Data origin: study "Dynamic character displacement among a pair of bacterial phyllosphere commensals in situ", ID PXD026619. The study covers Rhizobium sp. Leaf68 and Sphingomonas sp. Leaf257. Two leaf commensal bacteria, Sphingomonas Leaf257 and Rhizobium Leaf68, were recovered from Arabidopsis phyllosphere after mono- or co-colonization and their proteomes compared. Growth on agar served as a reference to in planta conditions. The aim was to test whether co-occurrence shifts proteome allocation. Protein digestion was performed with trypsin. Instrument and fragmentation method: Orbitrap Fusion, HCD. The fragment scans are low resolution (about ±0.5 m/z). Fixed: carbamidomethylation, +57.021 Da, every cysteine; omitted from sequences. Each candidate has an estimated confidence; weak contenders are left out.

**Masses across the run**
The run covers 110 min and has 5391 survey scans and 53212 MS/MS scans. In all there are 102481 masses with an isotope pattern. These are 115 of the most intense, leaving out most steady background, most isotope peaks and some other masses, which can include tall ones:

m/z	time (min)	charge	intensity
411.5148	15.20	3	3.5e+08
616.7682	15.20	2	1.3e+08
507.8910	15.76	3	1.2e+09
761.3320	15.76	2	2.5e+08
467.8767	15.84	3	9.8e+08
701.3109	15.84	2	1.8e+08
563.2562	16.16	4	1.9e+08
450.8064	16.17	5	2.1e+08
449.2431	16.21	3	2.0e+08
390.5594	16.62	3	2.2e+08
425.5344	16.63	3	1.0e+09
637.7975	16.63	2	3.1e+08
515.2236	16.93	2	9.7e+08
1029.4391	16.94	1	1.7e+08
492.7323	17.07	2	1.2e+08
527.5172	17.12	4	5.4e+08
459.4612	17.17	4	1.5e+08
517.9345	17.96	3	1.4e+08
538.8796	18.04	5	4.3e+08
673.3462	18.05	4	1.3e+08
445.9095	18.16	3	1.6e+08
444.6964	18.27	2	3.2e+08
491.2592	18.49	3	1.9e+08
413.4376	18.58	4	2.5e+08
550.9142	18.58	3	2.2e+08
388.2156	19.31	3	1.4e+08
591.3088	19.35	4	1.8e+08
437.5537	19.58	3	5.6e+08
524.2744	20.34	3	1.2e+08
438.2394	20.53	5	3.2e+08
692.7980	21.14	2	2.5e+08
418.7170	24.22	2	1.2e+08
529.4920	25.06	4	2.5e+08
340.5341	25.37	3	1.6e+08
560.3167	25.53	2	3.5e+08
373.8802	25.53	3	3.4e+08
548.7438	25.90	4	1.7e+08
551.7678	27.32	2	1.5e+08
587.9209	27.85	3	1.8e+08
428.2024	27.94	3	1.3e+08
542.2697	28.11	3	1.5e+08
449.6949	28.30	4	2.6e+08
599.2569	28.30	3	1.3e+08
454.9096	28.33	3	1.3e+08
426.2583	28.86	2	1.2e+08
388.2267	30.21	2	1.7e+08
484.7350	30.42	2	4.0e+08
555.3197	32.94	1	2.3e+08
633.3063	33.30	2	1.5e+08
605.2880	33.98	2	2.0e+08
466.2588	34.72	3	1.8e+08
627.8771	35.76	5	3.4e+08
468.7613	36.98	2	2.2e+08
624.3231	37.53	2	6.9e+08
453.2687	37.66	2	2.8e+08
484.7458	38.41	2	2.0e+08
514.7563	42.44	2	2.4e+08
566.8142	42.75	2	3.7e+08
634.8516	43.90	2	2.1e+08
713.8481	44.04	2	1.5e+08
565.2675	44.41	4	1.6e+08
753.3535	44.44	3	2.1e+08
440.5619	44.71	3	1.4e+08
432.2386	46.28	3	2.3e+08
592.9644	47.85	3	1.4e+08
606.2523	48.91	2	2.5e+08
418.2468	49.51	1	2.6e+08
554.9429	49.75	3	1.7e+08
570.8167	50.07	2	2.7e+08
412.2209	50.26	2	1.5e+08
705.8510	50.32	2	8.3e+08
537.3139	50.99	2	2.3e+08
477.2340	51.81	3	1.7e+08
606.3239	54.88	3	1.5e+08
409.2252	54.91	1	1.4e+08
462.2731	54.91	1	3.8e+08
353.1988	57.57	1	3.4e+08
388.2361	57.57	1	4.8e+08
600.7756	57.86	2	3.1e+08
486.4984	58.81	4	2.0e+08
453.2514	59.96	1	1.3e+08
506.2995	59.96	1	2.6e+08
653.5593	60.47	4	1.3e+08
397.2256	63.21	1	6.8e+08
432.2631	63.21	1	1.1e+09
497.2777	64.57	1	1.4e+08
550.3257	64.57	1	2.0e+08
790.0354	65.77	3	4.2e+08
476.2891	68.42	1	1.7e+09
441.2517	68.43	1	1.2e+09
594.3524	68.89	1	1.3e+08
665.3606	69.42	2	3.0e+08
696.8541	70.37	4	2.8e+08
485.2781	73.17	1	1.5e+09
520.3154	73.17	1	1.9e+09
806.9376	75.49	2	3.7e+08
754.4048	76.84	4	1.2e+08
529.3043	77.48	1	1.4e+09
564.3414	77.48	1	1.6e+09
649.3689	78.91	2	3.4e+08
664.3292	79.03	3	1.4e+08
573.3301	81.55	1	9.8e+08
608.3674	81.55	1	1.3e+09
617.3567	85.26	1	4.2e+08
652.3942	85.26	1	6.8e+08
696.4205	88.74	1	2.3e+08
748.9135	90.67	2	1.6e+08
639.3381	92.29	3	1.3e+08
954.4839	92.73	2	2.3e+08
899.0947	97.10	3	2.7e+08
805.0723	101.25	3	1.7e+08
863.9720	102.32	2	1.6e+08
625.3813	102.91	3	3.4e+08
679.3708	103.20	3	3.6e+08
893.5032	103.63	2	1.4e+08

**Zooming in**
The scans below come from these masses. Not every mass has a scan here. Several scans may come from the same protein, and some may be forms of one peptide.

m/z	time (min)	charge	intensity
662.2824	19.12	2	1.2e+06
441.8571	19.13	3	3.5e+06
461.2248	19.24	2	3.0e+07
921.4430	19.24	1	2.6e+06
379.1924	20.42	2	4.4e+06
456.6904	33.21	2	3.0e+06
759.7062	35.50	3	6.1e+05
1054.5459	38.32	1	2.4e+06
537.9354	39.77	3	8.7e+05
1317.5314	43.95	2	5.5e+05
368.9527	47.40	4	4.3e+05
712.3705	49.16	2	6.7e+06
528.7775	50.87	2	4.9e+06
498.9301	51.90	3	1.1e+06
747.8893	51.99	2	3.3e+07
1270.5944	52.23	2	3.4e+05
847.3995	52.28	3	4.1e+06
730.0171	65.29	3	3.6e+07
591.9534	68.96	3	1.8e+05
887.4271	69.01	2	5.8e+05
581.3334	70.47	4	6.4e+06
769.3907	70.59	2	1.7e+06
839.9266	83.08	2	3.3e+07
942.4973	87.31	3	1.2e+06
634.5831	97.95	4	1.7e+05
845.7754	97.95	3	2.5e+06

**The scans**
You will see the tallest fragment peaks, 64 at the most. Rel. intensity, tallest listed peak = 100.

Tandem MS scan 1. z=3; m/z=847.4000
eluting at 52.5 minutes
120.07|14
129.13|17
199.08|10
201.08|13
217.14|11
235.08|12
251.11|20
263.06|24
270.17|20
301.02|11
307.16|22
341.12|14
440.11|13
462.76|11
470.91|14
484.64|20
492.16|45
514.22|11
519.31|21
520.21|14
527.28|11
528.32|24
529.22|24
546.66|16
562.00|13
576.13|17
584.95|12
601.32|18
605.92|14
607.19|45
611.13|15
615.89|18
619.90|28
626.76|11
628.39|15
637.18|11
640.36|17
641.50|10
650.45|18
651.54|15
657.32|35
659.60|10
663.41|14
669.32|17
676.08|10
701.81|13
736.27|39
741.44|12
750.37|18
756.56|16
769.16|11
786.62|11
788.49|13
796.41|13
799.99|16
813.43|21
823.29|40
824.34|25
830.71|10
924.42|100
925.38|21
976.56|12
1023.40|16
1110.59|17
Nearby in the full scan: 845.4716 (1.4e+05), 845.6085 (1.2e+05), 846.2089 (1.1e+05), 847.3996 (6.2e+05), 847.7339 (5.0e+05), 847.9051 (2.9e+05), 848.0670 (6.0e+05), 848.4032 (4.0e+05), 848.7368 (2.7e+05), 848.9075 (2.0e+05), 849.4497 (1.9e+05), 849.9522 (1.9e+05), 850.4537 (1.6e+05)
Matches:
1) FDPTTTKPENVSLSVTSEN(+0.98)GQCK | very high, 98%
Protein: Biopolymer transporter ExbD (N4G62_08370, A0ABU5LQ66, Sphingomonas sanguinis)
Fragment annotation:
  120.07 F immonium
  235.08 a2
  263.06 b2
  307.16 y2
  462.76 y8++
  492.16 y4
  607.19 y5
  615.89 b11++
  650.45 b12-H2O++
  663.41 b6
  736.27 y6
  750.37 b14-H2O++
  799.99 b15-H2O++
  823.29 y7
  824.34 y7 isotope
  924.42 y8
  925.38 y8 isotope
  1023.40 y9
  1110.59 y10

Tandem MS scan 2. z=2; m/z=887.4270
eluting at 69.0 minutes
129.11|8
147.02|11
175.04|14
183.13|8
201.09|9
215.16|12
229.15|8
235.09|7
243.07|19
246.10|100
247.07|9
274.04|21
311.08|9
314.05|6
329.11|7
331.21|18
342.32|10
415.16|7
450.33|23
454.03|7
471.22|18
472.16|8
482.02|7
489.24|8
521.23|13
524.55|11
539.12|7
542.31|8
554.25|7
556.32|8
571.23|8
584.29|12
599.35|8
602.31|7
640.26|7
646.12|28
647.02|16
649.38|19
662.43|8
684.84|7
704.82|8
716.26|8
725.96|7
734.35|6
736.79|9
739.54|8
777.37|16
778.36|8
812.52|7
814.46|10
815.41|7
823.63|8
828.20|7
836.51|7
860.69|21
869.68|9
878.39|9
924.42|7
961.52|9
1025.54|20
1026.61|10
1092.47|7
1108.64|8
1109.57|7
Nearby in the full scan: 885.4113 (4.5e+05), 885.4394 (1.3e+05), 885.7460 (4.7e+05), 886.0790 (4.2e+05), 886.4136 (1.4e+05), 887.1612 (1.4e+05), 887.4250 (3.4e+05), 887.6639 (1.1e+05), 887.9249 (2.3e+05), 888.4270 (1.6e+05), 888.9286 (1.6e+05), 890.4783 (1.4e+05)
Matches:
1) CIGGTIYTMQQAGFAR | very high, 99%
Protein: Biopolymer transporter ExbD (N4G62_08370, A0ABU5LQ66, Sphingomonas sanguinis)
Fragment annotation:
  175.04 y1
  229.15 y2-NH3
  246.10 y2 or a2
  274.04 b2
  314.05 b3-NH3
  331.21 b3
  450.33 y4
  471.22 b5-H2O
  489.24 b5
  521.23 y5
  584.29 b6-H2O
  602.31 b6
  649.38 y6
  684.84 y12-H2O++
  777.37 y7
  778.36 y7 isotope
  878.39 prec-H2O++

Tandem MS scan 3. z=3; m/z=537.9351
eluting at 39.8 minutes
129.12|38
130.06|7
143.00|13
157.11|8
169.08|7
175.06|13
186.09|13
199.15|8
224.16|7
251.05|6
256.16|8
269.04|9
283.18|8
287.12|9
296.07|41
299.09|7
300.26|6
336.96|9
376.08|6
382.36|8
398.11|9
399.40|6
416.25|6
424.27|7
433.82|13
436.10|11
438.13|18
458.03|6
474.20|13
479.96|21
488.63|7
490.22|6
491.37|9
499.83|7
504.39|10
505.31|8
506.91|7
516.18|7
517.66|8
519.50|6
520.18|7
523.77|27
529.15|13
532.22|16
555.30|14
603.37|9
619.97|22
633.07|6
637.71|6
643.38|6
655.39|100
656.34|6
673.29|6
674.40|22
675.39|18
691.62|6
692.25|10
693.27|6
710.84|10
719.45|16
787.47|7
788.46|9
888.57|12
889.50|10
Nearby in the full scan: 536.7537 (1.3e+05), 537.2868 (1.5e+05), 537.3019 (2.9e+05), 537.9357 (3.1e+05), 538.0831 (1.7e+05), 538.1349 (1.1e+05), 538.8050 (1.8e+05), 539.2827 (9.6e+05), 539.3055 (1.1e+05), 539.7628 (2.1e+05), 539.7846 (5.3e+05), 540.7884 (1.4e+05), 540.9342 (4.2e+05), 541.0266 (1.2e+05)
Matches: unassigned

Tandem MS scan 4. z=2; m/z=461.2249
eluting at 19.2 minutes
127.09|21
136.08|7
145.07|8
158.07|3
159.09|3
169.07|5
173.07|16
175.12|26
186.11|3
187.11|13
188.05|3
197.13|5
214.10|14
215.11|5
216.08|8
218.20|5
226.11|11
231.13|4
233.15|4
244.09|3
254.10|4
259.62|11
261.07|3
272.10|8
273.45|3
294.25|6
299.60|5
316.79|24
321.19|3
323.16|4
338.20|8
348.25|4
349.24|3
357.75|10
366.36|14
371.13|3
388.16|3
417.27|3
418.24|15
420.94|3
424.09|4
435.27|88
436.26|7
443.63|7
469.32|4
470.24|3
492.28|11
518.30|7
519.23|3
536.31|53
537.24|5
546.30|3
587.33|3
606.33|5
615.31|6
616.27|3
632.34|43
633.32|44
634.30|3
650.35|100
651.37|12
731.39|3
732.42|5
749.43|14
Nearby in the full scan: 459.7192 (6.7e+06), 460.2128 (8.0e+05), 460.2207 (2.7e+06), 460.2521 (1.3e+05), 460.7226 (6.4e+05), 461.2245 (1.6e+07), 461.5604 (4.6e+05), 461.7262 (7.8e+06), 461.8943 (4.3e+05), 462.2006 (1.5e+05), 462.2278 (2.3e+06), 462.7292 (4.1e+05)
Matches:
1) GDVNTPYR | very high, 99%
Protein: Biopolymer transporter ExbD (N4G62_08370, A0ABU5LQ66, Sphingomonas sanguinis)
Fragment annotation:
  136.08 Y immonium
  145.07 a2
  158.07 y1-NH3
  173.07 b2
  175.12 y1
  244.09 a3
  254.10 b3-H2O
  259.62 y4-H2O++
  272.10 b3
  316.79 y5-H2O++
  321.19 y2-NH3
  338.20 y2
  366.36 y6-H2O++
  417.27 y3-H2O
  418.24 y3-NH3
  435.27 y3
  436.26 y3 isotope
  469.32 b5-H2O
  518.30 y4-H2O
  536.31 y4
  537.24 y4 isotope
  633.32 y5-NH3
  634.30 y5-NH3 isotope
  650.35 y5
  651.37 y5 isotope
  731.39 y6-H2O
  732.42 y6-NH3
  749.43 y6

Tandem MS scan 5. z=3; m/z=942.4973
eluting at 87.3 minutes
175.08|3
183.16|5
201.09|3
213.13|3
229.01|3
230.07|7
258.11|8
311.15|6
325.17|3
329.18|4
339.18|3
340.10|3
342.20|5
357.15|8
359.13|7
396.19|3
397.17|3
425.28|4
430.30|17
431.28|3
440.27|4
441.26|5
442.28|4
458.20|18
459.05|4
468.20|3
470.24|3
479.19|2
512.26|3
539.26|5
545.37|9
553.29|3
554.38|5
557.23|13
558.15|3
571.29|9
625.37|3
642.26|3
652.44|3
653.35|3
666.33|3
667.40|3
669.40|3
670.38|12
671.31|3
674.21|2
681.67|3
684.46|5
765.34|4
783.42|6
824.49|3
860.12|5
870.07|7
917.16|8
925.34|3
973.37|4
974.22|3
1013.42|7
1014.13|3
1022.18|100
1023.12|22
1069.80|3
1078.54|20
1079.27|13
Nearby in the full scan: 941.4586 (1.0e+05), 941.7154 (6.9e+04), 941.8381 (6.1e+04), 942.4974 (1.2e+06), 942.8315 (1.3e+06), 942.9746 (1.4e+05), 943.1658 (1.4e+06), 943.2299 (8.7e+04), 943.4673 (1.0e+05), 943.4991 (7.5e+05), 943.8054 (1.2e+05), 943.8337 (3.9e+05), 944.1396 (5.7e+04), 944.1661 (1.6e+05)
Matches: unidentified

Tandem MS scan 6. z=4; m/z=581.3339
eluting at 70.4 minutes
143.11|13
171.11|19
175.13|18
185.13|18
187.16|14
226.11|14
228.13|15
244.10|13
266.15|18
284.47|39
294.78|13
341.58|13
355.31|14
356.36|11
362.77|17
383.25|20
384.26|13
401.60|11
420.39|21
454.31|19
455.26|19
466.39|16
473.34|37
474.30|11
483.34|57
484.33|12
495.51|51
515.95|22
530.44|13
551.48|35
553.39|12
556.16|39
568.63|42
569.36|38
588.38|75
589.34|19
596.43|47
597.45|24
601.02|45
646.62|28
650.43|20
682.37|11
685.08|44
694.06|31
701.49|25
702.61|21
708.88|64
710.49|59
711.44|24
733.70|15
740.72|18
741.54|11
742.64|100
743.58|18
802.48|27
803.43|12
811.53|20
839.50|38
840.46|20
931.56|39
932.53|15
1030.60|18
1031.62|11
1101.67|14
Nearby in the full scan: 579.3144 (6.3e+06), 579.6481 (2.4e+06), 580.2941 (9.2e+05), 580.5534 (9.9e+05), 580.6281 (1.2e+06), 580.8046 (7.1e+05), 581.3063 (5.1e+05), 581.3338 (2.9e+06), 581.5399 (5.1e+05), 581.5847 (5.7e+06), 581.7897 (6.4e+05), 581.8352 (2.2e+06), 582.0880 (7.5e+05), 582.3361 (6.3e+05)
Matches:
1) RALLSLNARKPAEEWAELVR | low, 45%
2) GRGIVLNEPSVVAVETINGIKR as its M+1 isotope | very low, 20%
Different peptides fit this precursor.
Protein: DNA-binding CsgD family transcriptional regulator (FHS25_000968, A0ABR6G2P0, Rhizobium laguerreae), if the peptide is right
Fragment annotation, taking the likeliest candidate:
  171.11 b3++
  175.13 y1
  228.13 b2
  420.39 b8++
  454.31 b4
  495.51 y12+++
  553.39 b10-H2O++
  646.62 b12++
  742.64 y12++
  811.53 a8
  839.50 b8
  840.46 b8 isotope

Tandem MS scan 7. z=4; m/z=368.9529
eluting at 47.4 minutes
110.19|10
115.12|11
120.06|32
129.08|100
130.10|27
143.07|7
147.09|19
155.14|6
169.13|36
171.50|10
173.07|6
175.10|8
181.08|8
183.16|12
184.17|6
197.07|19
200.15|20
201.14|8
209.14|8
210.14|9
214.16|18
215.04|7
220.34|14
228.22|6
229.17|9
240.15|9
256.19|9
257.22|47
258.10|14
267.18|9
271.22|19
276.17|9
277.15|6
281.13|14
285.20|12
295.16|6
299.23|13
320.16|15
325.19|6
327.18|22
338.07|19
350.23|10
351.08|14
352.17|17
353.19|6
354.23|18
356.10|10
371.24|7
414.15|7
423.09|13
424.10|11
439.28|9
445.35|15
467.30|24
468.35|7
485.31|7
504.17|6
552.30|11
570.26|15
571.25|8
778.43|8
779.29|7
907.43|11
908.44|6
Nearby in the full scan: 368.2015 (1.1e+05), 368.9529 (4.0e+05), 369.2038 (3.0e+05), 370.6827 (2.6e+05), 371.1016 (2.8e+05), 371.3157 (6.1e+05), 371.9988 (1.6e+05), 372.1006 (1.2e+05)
Matches:
1) AAKVPVEAHFFEK | very high, 99%
Protein: Alpha/beta hydrolase (N4G62_10915, A0ABU5LRH5, Sphingomonas sanguinis)
Fragment annotation:
  110.19 H immonium
  115.12 a2
  120.06 F immonium
  129.08 y1-H2O
  143.07 b2
  147.09 y1
  271.22 b3
  276.17 y2
  352.17 b4-H2O
  354.23 y5++
  423.09 y3
  439.28 a5
  445.35 y7-H2O++
  467.30 b5
  468.35 b5 isotope
  552.30 y9++ or y4-H2O
  570.26 y4
  778.43 y6
  907.43 y7
  908.44 y7 isotope

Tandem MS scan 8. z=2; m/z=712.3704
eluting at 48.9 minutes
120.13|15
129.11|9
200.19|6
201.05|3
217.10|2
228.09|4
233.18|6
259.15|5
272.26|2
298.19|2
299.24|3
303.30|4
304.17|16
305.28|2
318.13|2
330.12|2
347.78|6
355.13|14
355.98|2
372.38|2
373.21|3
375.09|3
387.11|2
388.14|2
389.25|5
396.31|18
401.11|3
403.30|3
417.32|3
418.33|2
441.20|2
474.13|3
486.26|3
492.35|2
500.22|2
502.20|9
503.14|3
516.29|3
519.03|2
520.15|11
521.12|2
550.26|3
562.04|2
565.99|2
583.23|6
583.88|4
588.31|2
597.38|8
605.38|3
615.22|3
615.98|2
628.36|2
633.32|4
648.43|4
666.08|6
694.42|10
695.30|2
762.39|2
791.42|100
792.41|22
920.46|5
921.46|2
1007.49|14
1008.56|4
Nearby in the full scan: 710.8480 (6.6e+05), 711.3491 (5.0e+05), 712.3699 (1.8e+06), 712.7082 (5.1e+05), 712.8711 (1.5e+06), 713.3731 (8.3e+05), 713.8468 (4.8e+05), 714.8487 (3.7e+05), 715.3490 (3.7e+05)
Matches:
1) VGFISEPPPGGNPR | very high, 99%
Protein: Biopolymer transporter ExbD (N4G62_08370, A0ABU5LQ66, Sphingomonas sanguinis)
Fragment annotation:
  120.13 F immonium
  129.11 a2
  304.17 b3
  347.78 y7++
  389.25 a4
  396.31 y8++
  417.32 b4
  486.26 b5-H2O
  500.22 y5
  597.38 y6
  605.38 a6
  633.32 b6
  694.42 y7
  695.30 y7 isotope
  791.42 y8
  792.41 y8 isotope
  920.46 y9
  921.46 y9 isotope
  1007.49 y10
  1008.56 y10 isotope

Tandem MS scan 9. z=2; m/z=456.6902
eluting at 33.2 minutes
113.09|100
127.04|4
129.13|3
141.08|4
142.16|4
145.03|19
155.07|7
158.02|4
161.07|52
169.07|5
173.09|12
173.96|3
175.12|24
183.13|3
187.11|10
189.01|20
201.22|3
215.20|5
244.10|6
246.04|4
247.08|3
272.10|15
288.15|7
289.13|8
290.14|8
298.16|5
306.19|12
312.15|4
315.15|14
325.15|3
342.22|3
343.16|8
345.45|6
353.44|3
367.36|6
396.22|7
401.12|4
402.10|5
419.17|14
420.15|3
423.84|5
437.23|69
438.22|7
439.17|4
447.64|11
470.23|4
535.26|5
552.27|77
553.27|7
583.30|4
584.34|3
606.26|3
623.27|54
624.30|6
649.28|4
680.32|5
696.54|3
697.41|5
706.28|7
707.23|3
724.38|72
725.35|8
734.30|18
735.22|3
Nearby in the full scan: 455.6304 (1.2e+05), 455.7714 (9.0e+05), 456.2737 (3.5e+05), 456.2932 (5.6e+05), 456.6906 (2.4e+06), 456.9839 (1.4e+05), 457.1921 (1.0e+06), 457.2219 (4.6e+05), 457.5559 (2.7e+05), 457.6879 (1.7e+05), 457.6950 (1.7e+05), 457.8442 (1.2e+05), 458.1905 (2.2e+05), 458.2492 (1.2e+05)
Matches:
1) GMTADMMR | very high, 98%
Protein: Ribonuclease T (N4G62_13090, A0ABU5LSP9, Sphingomonas sanguinis)
Fragment annotation:
  161.07 a2
  175.12 y1
  189.01 b2
  272.10 b3-H2O
  288.15 y2-H2O
  289.13 y2-NH3
  290.14 b3
  306.19 y2
  343.16 b4-H2O
  419.17 y3-H2O
  437.23 y3
  438.22 y3 isotope
  447.64 prec-H2O++
  535.26 y4-NH3
  552.27 y4
  553.27 y4 isotope
  606.26 y5-NH3
  623.27 y5
  624.30 y5 isotope
  706.28 y6-H2O
  724.38 y6
  725.35 y6 isotope

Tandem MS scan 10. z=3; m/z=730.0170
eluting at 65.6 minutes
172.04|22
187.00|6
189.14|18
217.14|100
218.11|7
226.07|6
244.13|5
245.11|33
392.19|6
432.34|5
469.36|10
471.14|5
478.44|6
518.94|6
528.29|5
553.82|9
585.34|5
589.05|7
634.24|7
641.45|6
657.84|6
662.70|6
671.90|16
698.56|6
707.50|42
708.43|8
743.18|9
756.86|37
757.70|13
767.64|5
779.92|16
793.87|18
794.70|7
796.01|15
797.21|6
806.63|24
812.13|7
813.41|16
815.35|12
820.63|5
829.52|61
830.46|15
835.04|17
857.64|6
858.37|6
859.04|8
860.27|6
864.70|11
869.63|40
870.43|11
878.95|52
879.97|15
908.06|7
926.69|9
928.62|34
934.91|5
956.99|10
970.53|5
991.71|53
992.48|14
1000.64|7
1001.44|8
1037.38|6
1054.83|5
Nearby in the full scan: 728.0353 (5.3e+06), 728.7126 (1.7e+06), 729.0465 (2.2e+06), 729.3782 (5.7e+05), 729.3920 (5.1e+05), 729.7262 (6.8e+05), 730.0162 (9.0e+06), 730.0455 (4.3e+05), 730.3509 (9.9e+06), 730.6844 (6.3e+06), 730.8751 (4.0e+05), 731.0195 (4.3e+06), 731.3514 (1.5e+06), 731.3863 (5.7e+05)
Matches: unidentified

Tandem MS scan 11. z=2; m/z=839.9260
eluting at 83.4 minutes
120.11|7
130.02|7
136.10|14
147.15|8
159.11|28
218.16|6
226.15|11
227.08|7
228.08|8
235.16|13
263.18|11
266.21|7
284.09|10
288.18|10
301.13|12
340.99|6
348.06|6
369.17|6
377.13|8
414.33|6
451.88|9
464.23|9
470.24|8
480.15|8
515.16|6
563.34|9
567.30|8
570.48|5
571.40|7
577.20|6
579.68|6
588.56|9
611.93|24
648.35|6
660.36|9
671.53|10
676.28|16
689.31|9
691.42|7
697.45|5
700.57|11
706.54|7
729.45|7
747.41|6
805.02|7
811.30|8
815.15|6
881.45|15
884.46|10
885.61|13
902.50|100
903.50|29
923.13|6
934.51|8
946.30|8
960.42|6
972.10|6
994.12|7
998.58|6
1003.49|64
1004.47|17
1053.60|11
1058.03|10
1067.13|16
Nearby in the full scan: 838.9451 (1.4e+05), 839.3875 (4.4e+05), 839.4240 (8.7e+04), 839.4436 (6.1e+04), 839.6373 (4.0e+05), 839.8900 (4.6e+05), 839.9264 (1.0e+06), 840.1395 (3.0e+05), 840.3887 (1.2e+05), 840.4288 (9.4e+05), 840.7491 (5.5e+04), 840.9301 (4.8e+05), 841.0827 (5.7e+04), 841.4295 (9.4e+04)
Matches:
1) VYWNLTPVSSDELR | very high, 99%
Protein: Biopolymer transporter ExbD (N4G62_08370, A0ABU5LQ66, Sphingomonas sanguinis)
Fragment annotation:
  136.10 Y immonium
  159.11 W immonium
  235.16 a2
  263.18 b2
  288.18 y2
  451.88 y8++
  515.16 y4-NH3
  563.34 b4
  648.35 a5
  676.28 b5
  689.31 y6-NH3
  884.46 y8-H2O
  902.50 y8
  903.50 y8 isotope
  1003.49 y9
  1004.47 y9 isotope

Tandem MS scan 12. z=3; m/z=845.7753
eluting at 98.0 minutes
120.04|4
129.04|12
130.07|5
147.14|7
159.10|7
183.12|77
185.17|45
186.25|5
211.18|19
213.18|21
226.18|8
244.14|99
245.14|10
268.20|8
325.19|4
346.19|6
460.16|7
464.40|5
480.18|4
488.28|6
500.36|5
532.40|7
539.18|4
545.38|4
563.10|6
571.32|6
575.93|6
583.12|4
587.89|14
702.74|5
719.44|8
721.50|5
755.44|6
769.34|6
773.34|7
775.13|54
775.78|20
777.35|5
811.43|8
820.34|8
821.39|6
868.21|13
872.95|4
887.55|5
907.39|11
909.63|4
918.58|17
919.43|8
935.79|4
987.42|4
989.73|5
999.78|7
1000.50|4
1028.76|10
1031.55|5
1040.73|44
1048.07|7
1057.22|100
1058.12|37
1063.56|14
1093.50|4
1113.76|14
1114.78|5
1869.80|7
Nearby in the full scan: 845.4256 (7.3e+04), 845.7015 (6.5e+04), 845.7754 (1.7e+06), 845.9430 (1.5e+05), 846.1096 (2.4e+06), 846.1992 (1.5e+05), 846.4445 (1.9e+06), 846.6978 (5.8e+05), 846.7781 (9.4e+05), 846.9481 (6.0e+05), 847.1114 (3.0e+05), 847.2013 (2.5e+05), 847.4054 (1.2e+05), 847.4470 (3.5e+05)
Matches:
1) VLPIGGYTLAITWSPQYCRDPK | very high, 99%
Protein: Ribonuclease T (N4G62_13090, A0ABU5LSP9, Sphingomonas sanguinis)
Fragment annotation:
  129.04 y1-H2O
  147.14 y1
  159.10 W immonium
  185.17 a2
  213.18 b2
  226.18 y2-H2O
  244.14 y2
  532.40 y8++
  575.93 y9++
  719.44 y11++
  775.13 y20+++
  775.78 y12++
  811.43 y13++
  820.34 y6-H2O
  868.21 y14++
  909.63 y15-H2O++
  918.58 y15++
  1028.76 y17++
  1048.07 y18-H2O++
  1057.22 y18++
  1063.56 y8
  1113.76 y19++

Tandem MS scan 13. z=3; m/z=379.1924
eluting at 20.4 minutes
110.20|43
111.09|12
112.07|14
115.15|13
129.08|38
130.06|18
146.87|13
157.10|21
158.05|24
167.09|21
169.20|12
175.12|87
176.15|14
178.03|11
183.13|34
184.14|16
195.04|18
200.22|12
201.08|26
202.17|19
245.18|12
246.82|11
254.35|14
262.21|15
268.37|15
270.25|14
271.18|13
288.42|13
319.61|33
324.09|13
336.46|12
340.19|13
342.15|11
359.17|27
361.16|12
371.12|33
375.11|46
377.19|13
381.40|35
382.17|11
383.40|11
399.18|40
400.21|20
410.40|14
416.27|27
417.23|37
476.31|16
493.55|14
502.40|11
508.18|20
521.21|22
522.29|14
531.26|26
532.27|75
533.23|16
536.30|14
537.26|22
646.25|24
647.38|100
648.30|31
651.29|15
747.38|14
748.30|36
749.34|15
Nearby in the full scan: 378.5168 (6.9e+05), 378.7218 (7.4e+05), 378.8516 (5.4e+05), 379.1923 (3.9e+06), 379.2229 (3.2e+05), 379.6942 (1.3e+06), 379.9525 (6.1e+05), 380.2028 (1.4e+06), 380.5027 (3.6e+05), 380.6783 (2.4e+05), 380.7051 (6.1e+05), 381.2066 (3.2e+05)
Matches: unassigned

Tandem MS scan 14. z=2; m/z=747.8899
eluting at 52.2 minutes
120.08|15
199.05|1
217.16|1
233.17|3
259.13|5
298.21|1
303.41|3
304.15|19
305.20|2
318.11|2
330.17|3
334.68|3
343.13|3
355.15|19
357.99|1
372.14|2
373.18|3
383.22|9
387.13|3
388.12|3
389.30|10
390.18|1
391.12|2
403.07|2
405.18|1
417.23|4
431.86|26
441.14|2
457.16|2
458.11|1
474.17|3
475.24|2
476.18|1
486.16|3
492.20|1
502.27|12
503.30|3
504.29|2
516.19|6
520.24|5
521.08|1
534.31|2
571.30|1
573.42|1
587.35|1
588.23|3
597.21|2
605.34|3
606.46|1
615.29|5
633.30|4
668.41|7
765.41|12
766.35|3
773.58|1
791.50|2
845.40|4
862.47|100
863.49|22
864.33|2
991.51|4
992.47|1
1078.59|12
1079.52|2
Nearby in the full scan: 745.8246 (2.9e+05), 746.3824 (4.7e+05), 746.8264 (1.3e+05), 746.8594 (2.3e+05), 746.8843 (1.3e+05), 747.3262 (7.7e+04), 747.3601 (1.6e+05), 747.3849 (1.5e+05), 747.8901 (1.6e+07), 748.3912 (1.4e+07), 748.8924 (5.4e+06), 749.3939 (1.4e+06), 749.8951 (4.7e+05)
Against scan 8, the neutral mass is about 71.04 Da heavier. Recurring here: scan 8's b3, b4 and b6. Moved by the same mass, divided by the ion's charge: scan 8's y5 to 571.30 (y6 here), y6 to 668.41 (y7 here), y7 to 765.41 (y8 here), y7++ to 383.22 (y8++ here), y8 to 862.47 (y9 here).
Matches:
1) VGFISEPPPGGNPRA | very high, 99%
Protein: Biopolymer transporter ExbD (N4G62_08370, A0ABU5LQ66, Sphingomonas sanguinis)
Fragment annotation:
  120.08 F immonium
  304.15 b3
  334.68 y7++
  343.13 y3
  383.22 y8++
  389.30 a4
  417.23 b4
  431.86 y9++
  457.16 y4
  486.16 b5-H2O
  571.30 y6
  605.34 a6
  615.29 b6-H2O
  633.30 b6
  668.41 y7
  765.41 y8
  766.35 y8 isotope
  845.40 y9-NH3
  862.47 y9
  863.49 y9 isotope
  991.51 y10
  992.47 y10 isotope
  1078.59 y11
  1079.52 y11 isotope

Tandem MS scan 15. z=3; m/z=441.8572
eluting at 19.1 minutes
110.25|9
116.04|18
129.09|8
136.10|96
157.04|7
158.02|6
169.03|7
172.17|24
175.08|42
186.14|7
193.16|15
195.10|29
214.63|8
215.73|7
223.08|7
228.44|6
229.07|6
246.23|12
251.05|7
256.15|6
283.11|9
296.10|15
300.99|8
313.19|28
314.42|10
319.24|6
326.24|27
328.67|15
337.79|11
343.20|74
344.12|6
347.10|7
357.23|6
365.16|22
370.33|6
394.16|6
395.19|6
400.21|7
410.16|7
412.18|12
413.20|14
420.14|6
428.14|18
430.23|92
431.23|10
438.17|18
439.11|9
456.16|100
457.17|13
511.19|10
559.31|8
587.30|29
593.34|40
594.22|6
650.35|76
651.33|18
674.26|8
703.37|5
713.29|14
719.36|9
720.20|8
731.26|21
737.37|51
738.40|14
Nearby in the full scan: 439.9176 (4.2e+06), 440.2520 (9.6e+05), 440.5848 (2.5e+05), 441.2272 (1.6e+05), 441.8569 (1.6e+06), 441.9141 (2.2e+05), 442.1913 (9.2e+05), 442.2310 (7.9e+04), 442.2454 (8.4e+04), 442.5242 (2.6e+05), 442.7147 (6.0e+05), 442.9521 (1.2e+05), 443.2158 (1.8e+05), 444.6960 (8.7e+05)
Matches:
1) HGTCMSGYSPAR | very high, 99%
Protein: Ribonuclease T (N4G62_13090, A0ABU5LSP9, Sphingomonas sanguinis)
Fragment annotation:
  136.10 Y immonium
  172.17 y3++
  175.08 y1
  195.10 b2
  246.23 y2
  296.10 b3
  328.67 b6-H2O++
  337.79 b6++
  343.20 y3
  412.18 y4-H2O
  413.20 y4-NH3
  428.14 a4
  430.23 y4
  431.23 y4 isotope
  438.17 b4-H2O
  456.16 b4
  457.17 b4 isotope
  587.30 b5
  593.34 y5
  594.22 y5 isotope
  650.35 y6
  651.33 y6 isotope
  674.26 b6
  713.29 b7-H2O
  719.36 y7-H2O
  731.26 b7
  737.37 y7
  738.40 y7 isotope

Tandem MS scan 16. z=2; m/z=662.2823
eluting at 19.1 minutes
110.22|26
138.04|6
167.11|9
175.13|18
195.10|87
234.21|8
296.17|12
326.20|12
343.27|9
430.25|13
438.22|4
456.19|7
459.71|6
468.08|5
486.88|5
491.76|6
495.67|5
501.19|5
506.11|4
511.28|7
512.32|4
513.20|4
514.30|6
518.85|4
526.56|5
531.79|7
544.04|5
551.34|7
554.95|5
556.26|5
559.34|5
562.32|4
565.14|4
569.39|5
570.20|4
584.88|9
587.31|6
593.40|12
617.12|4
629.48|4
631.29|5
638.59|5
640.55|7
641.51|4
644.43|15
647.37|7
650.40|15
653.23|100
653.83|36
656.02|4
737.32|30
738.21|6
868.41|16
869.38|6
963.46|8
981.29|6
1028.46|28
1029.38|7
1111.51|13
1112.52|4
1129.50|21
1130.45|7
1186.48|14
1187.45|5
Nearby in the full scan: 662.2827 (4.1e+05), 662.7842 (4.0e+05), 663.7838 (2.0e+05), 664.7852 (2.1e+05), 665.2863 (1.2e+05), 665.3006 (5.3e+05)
Same neutral mass as scan 15, in a different charge state and at about the same time. The peaks in common include that scan's b4, b5, y1, y3, y4, y5, y6 and y7.
Matches:
1) HGTCMSGYSPAR | very high, 99%
Protein: Ribonuclease T (N4G62_13090, A0ABU5LSP9, Sphingomonas sanguinis)
Fragment annotation:
  167.11 a2
  175.13 y1
  195.10 b2
  296.17 b3
  343.27 y3
  430.25 y4
  438.22 b4-H2O
  456.19 b4
  559.34 a5
  584.88 y11-H2O++
  587.31 b5
  593.40 y5
  650.40 y6
  653.23 prec-H2O++
  737.32 y7
  738.21 y7 isotope
  868.41 y8
  869.38 y8 isotope
  963.46 b9-H2O
  981.29 b9
  1028.46 y9
  1029.38 y9 isotope
  1111.51 y10-H2O
  1129.50 y10
  1130.45 y10 isotope
  1186.48 y11
  1187.45 y11 isotope

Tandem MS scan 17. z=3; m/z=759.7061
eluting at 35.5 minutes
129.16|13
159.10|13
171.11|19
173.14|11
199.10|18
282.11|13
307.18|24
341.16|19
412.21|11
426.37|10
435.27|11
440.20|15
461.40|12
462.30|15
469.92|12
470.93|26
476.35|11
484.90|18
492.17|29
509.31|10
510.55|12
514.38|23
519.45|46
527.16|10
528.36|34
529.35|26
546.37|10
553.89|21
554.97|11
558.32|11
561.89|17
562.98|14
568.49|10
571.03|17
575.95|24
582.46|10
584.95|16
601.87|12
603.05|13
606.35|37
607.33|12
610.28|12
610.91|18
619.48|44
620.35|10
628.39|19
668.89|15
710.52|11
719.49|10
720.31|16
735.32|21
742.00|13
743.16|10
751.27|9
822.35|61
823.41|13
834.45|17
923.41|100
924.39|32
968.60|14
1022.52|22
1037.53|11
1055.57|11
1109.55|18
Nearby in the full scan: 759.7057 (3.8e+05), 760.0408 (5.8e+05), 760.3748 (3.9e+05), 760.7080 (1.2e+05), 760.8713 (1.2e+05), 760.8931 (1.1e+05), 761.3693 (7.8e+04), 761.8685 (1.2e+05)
Compared with scan 1, the neutral mass is about 263.08 Da lighter. Shared peaks include that scan's y2, y4 and y8++.
Matches:
1) PTTTKPENVSLSVTSENGQCK | very high, 99%
Protein: Biopolymer transporter ExbD (N4G62_08370, A0ABU5LQ66, Sphingomonas sanguinis)
Fragment annotation:
  129.16 y1-H2O
  171.11 a2
  199.10 b2
  307.18 y2
  435.27 y3
  462.30 y8++
  484.90 b9++
  492.17 y4
  519.45 b10-H2O++
  528.36 b10++
  575.95 b11-H2O++
  584.95 b11++
  606.35 y5
  607.33 y5 isotope
  619.48 b12-H2O++
  628.39 b12++
  668.89 b13-H2O++
  719.49 b14-H2O++
  735.32 y6
  822.35 y7
  823.41 y7 isotope
  923.41 y8
  924.39 y8 isotope
  968.60 b9
  1022.52 y9
  1037.53 b10-H2O
  1055.57 b10
  1109.55 y10

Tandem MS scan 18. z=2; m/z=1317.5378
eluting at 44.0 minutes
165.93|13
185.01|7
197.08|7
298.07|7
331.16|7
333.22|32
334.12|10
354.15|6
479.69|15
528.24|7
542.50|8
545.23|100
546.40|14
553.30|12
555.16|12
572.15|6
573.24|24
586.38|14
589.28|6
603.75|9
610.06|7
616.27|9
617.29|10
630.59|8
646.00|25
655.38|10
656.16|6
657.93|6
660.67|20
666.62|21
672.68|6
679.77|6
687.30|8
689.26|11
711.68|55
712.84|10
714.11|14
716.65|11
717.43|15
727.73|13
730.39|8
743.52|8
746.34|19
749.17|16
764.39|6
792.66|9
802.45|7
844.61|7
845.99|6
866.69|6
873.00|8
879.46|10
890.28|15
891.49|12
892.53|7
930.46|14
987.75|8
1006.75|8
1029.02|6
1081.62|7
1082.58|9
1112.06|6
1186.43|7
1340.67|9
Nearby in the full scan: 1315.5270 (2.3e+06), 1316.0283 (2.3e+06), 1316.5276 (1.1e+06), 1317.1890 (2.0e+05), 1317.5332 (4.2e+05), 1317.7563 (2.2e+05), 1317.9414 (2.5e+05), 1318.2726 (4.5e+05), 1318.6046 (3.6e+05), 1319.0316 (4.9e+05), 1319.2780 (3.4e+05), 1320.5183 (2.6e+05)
Matches: none found

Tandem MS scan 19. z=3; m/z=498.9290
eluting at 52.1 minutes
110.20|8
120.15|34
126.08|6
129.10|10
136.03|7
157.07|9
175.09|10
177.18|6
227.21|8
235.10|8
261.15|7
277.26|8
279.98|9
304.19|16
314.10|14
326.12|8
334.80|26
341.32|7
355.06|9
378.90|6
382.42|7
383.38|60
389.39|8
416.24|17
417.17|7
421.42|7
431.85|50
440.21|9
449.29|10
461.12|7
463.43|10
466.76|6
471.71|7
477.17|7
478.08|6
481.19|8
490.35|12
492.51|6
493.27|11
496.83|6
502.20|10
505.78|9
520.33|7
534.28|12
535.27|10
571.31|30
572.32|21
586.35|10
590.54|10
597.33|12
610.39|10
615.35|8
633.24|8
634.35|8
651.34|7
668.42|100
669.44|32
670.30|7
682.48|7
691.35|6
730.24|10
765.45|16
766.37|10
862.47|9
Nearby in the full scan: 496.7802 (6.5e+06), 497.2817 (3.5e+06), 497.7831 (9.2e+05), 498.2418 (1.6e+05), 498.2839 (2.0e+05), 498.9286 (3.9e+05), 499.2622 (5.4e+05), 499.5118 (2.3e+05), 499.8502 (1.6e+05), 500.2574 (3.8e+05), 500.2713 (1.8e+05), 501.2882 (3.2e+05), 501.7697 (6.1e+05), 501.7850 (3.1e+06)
The same neutral mass as scan 14, in a different charge state and at about the same time. Shared peaks include scan 14's b6, y6, y7, y7++, y8, y8++, y9 and y9++.
Matches:
1) VGFISEPPPGGNPRA | very high, 99%
Protein: Biopolymer transporter ExbD (N4G62_08370, A0ABU5LQ66, Sphingomonas sanguinis)
Fragment annotation:
  120.15 F immonium
  129.10 a2
  157.07 b2
  304.19 b3
  334.80 y7++
  383.38 y8++
  431.85 y9++
  440.21 y4-NH3
  493.27 prec-H2O+++
  571.31 y6
  615.35 b6-H2O
  633.24 b6
  651.34 y7-NH3
  668.42 y7
  669.44 y7 isotope
  765.45 y8
  766.37 y8 isotope
  862.47 y9

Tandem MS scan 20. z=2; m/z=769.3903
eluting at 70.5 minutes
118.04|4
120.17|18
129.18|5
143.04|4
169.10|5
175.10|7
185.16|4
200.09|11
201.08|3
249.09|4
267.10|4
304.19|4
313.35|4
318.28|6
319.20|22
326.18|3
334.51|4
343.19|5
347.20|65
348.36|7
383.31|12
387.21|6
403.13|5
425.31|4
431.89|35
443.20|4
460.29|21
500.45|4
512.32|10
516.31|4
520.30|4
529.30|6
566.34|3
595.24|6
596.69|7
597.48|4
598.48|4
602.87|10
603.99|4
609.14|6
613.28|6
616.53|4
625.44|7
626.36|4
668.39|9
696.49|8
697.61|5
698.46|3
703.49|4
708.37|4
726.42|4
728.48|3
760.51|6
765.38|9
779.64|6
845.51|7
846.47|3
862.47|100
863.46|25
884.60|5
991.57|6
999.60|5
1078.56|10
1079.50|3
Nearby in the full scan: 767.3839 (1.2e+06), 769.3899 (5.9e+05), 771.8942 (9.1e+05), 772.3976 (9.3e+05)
Compared with scan 14, the neutral mass is about 43.00 Da heavier. Recurring here: that scan's y3, y7, y8, y8++, y9, y9++, y10 and y11. Shifted by that mass: scan 14's b3 to 347.20, b4 to 460.29.
Matches:
1) (+43.01)-VGFISEPPPGGNPRA | high, 90%
Protein: Biopolymer transporter ExbD (N4G62_08370, A0ABU5LQ66, Sphingomonas sanguinis)
Fragment annotation:
  120.17 F immonium
  143.04 b1
  200.09 b2
  319.20 a3
  326.18 y3-NH3
  343.19 y3
  347.20 b3
  383.31 y8++
  431.89 y9++
  460.29 b4
  529.30 b5-H2O
  668.39 y7
  760.51 prec-H2O++
  765.38 y8
  845.51 y9-NH3
  846.47 y9-NH3 isotope
  862.47 y9
  863.46 y9 isotope
  991.57 y10
  1078.56 y11
  1079.50 y11 isotope

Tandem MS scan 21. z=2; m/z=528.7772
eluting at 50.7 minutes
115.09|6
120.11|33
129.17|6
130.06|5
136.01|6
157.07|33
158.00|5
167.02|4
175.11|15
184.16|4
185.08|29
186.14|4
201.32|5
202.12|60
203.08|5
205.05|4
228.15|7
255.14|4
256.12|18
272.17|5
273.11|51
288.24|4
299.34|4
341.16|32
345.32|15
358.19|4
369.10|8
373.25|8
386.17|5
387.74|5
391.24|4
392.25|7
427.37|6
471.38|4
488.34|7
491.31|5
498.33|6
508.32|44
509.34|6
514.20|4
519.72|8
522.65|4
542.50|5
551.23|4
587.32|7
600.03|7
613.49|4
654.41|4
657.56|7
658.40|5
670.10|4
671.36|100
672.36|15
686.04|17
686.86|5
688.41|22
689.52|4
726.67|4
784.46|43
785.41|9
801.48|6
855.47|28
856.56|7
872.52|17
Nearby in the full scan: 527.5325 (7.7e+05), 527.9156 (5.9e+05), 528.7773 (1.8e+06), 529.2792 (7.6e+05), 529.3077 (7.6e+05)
Matches:
1) SNALYYGLR | very high, 99%
Protein: Ribonuclease T (N4G62_13090, A0ABU5LSP9, Sphingomonas sanguinis)
Fragment annotation:
  136.01 Y immonium
  157.07 y1-H2O
  175.11 y1
  184.16 b2-H2O
  185.08 b2-NH3
  202.12 b2
  255.14 b3-H2O
  256.12 b3-NH3
  273.11 b3
  288.24 y2
  345.32 y3
  358.19 a4
  369.10 b4-NH3
  386.17 b4
  491.31 y4-NH3
  508.32 y4
  509.34 y4 isotope
  519.72 prec-H2O++
  654.41 y5-NH3
  671.36 y5
  672.36 y5 isotope
  784.46 y6
  785.41 y6 isotope
  855.47 y7
  856.56 y7 isotope

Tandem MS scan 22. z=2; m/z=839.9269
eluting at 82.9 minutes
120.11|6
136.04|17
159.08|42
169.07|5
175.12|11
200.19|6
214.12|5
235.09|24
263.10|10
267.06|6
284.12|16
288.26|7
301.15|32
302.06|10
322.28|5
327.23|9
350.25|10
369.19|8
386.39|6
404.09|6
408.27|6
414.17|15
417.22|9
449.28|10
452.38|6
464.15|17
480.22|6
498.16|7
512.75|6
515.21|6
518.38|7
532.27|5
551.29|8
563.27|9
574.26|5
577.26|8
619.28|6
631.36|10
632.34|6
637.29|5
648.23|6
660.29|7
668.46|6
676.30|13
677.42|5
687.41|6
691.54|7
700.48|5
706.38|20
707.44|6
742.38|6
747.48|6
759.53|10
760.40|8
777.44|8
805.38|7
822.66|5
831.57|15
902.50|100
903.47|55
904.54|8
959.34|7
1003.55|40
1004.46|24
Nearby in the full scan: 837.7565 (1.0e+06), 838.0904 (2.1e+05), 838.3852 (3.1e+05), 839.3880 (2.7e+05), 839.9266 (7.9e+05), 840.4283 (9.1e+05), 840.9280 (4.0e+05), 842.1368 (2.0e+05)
Same precursor as scan 11 and at about the same time. Shared peaks include scan 11's b2, b4, b5, y2, y8 and y9.
Matches:
1) VYWNLTPVSSDELR | very high, 99%
Protein: Biopolymer transporter ExbD (N4G62_08370, A0ABU5LQ66, Sphingomonas sanguinis)
Fragment annotation:
  136.04 Y immonium
  159.08 W immonium
  175.12 y1
  235.09 a2
  263.10 b2
  288.26 y2
  417.22 y3
  449.28 b3
  515.21 y4-NH3
  532.27 y4
  563.27 b4
  619.28 y5
  676.30 b5
  677.42 b5 isotope
  706.38 y6
  707.44 y6 isotope
  759.53 b6-H2O
  777.44 b6
  805.38 y7
  902.50 y8
  903.47 y8 isotope
  1003.55 y9
  1004.46 y9 isotope

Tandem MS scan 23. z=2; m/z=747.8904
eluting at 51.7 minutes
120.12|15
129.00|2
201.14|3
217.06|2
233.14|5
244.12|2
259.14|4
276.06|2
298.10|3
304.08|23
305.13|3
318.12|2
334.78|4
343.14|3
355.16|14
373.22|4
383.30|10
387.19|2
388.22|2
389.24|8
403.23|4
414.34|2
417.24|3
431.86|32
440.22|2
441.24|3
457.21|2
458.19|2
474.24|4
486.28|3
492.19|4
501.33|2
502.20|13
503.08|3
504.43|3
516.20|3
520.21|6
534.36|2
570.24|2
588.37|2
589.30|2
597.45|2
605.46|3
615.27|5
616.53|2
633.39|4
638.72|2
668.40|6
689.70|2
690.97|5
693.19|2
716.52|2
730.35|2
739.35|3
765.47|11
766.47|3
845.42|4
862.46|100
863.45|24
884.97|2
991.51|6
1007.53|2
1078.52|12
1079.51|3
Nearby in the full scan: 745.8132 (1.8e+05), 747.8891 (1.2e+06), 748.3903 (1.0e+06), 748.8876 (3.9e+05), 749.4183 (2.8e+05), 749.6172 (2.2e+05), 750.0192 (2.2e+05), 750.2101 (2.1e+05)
The same precursor as scan 14 and at about the same time. Shared peaks include scan 14's y7, y7++, y8, y8++, y9, y9++, y10 and y11.
Matches:
1) VGFISEPPPGGNPRA | very high, 99%
Protein: Biopolymer transporter ExbD (N4G62_08370, A0ABU5LQ66, Sphingomonas sanguinis)
Fragment annotation:
  120.12 F immonium
  304.08 b3
  334.78 y7++
  343.14 y3
  383.30 y8++
  389.24 a4
  417.24 b4
  431.86 y9++
  440.22 y4-NH3
  486.28 b5-H2O
  504.43 b5
  605.46 a6
  615.27 b6-H2O
  633.39 b6
  668.40 y7
  730.35 b7
  765.47 y8
  766.47 y8 isotope
  845.42 y9-NH3
  862.46 y9
  863.45 y9 isotope
  991.51 y10
  1078.52 y11
  1079.51 y11 isotope

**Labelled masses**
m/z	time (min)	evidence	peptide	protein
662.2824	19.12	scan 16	HGTCMSGYSPAR	Ribonuclease T (A0ABU5LSP9)
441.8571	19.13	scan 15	HGTCMSGYSPAR	Ribonuclease T (A0ABU5LSP9)
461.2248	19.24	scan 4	GDVNTPYR	Biopolymer transporter ExbD (A0ABU5LQ66)
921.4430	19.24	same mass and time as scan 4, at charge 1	GDVNTPYR	Biopolymer transporter ExbD (A0ABU5LQ66)
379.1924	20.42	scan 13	not assigned	-
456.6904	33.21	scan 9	GMTADMMR	Ribonuclease T (A0ABU5LSP9)
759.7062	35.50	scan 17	PTTTKPENVSLSVTSENGQCK	Biopolymer transporter ExbD (A0ABU5LQ66)
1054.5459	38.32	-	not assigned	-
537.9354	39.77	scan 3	not assigned	-
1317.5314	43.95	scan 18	not assigned	-
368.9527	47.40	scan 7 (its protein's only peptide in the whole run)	AAKVPVEAHFFEK	Alpha/beta hydrolase (A0ABU5LRH5) (rests on one peptide)
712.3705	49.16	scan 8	VGFISEPPPGGNPR	Biopolymer transporter ExbD (A0ABU5LQ66)
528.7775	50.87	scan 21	SNALYYGLR	Ribonuclease T (A0ABU5LSP9)
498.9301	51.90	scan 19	VGFISEPPPGGNPRA	Biopolymer transporter ExbD (A0ABU5LQ66)
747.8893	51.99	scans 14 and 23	VGFISEPPPGGNPRA	Biopolymer transporter ExbD (A0ABU5LQ66)
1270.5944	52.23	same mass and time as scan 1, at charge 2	FDPTTTKPENVSLSVTSEN(+0.98)GQCK	Biopolymer transporter ExbD (A0ABU5LQ66)
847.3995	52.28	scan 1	FDPTTTKPENVSLSVTSEN(+0.98)GQCK	Biopolymer transporter ExbD (A0ABU5LQ66)
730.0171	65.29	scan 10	not assigned	-
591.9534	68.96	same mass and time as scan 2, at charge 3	CIGGTIYTMQQAGFAR	Biopolymer transporter ExbD (A0ABU5LQ66)
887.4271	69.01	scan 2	CIGGTIYTMQQAGFAR	Biopolymer transporter ExbD (A0ABU5LQ66)
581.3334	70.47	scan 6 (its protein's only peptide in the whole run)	RALLSLNARKPAEEWAELVR (only a guess)	DNA-binding CsgD family transcriptional regulator (A0ABR6G2P0), if the peptide is right (rests on one peptide)
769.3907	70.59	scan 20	(+43.01)-VGFISEPPPGGNPRA	Biopolymer transporter ExbD (A0ABU5LQ66)
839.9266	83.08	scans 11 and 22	VYWNLTPVSSDELR	Biopolymer transporter ExbD (A0ABU5LQ66)
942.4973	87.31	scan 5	not assigned	-
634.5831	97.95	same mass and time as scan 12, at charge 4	VLPIGGYTLAITWSPQYCRDPK	Ribonuclease T (A0ABU5LSP9)
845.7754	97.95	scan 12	VLPIGGYTLAITWSPQYCRDPK	Ribonuclease T (A0ABU5LSP9)

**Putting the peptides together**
- Scans 1, 2, 4, 8, 11, 14, 17, 19, 20, 22 and 23: 7 peptides of Biopolymer transporter ExbD (N4G62_08370, A0ABU5LQ66, Sphingomonas sanguinis). These scans cover residues 53-89 and 119-157 of its 157 residues.
- Scans 9, 12, 15, 16 and 21: 4 peptides of Ribonuclease T (N4G62_13090, A0ABU5LSP9, Sphingomonas sanguinis). These scans cover residues 46-67, 131-142, 147-155 and 183-190 of its 235 residues.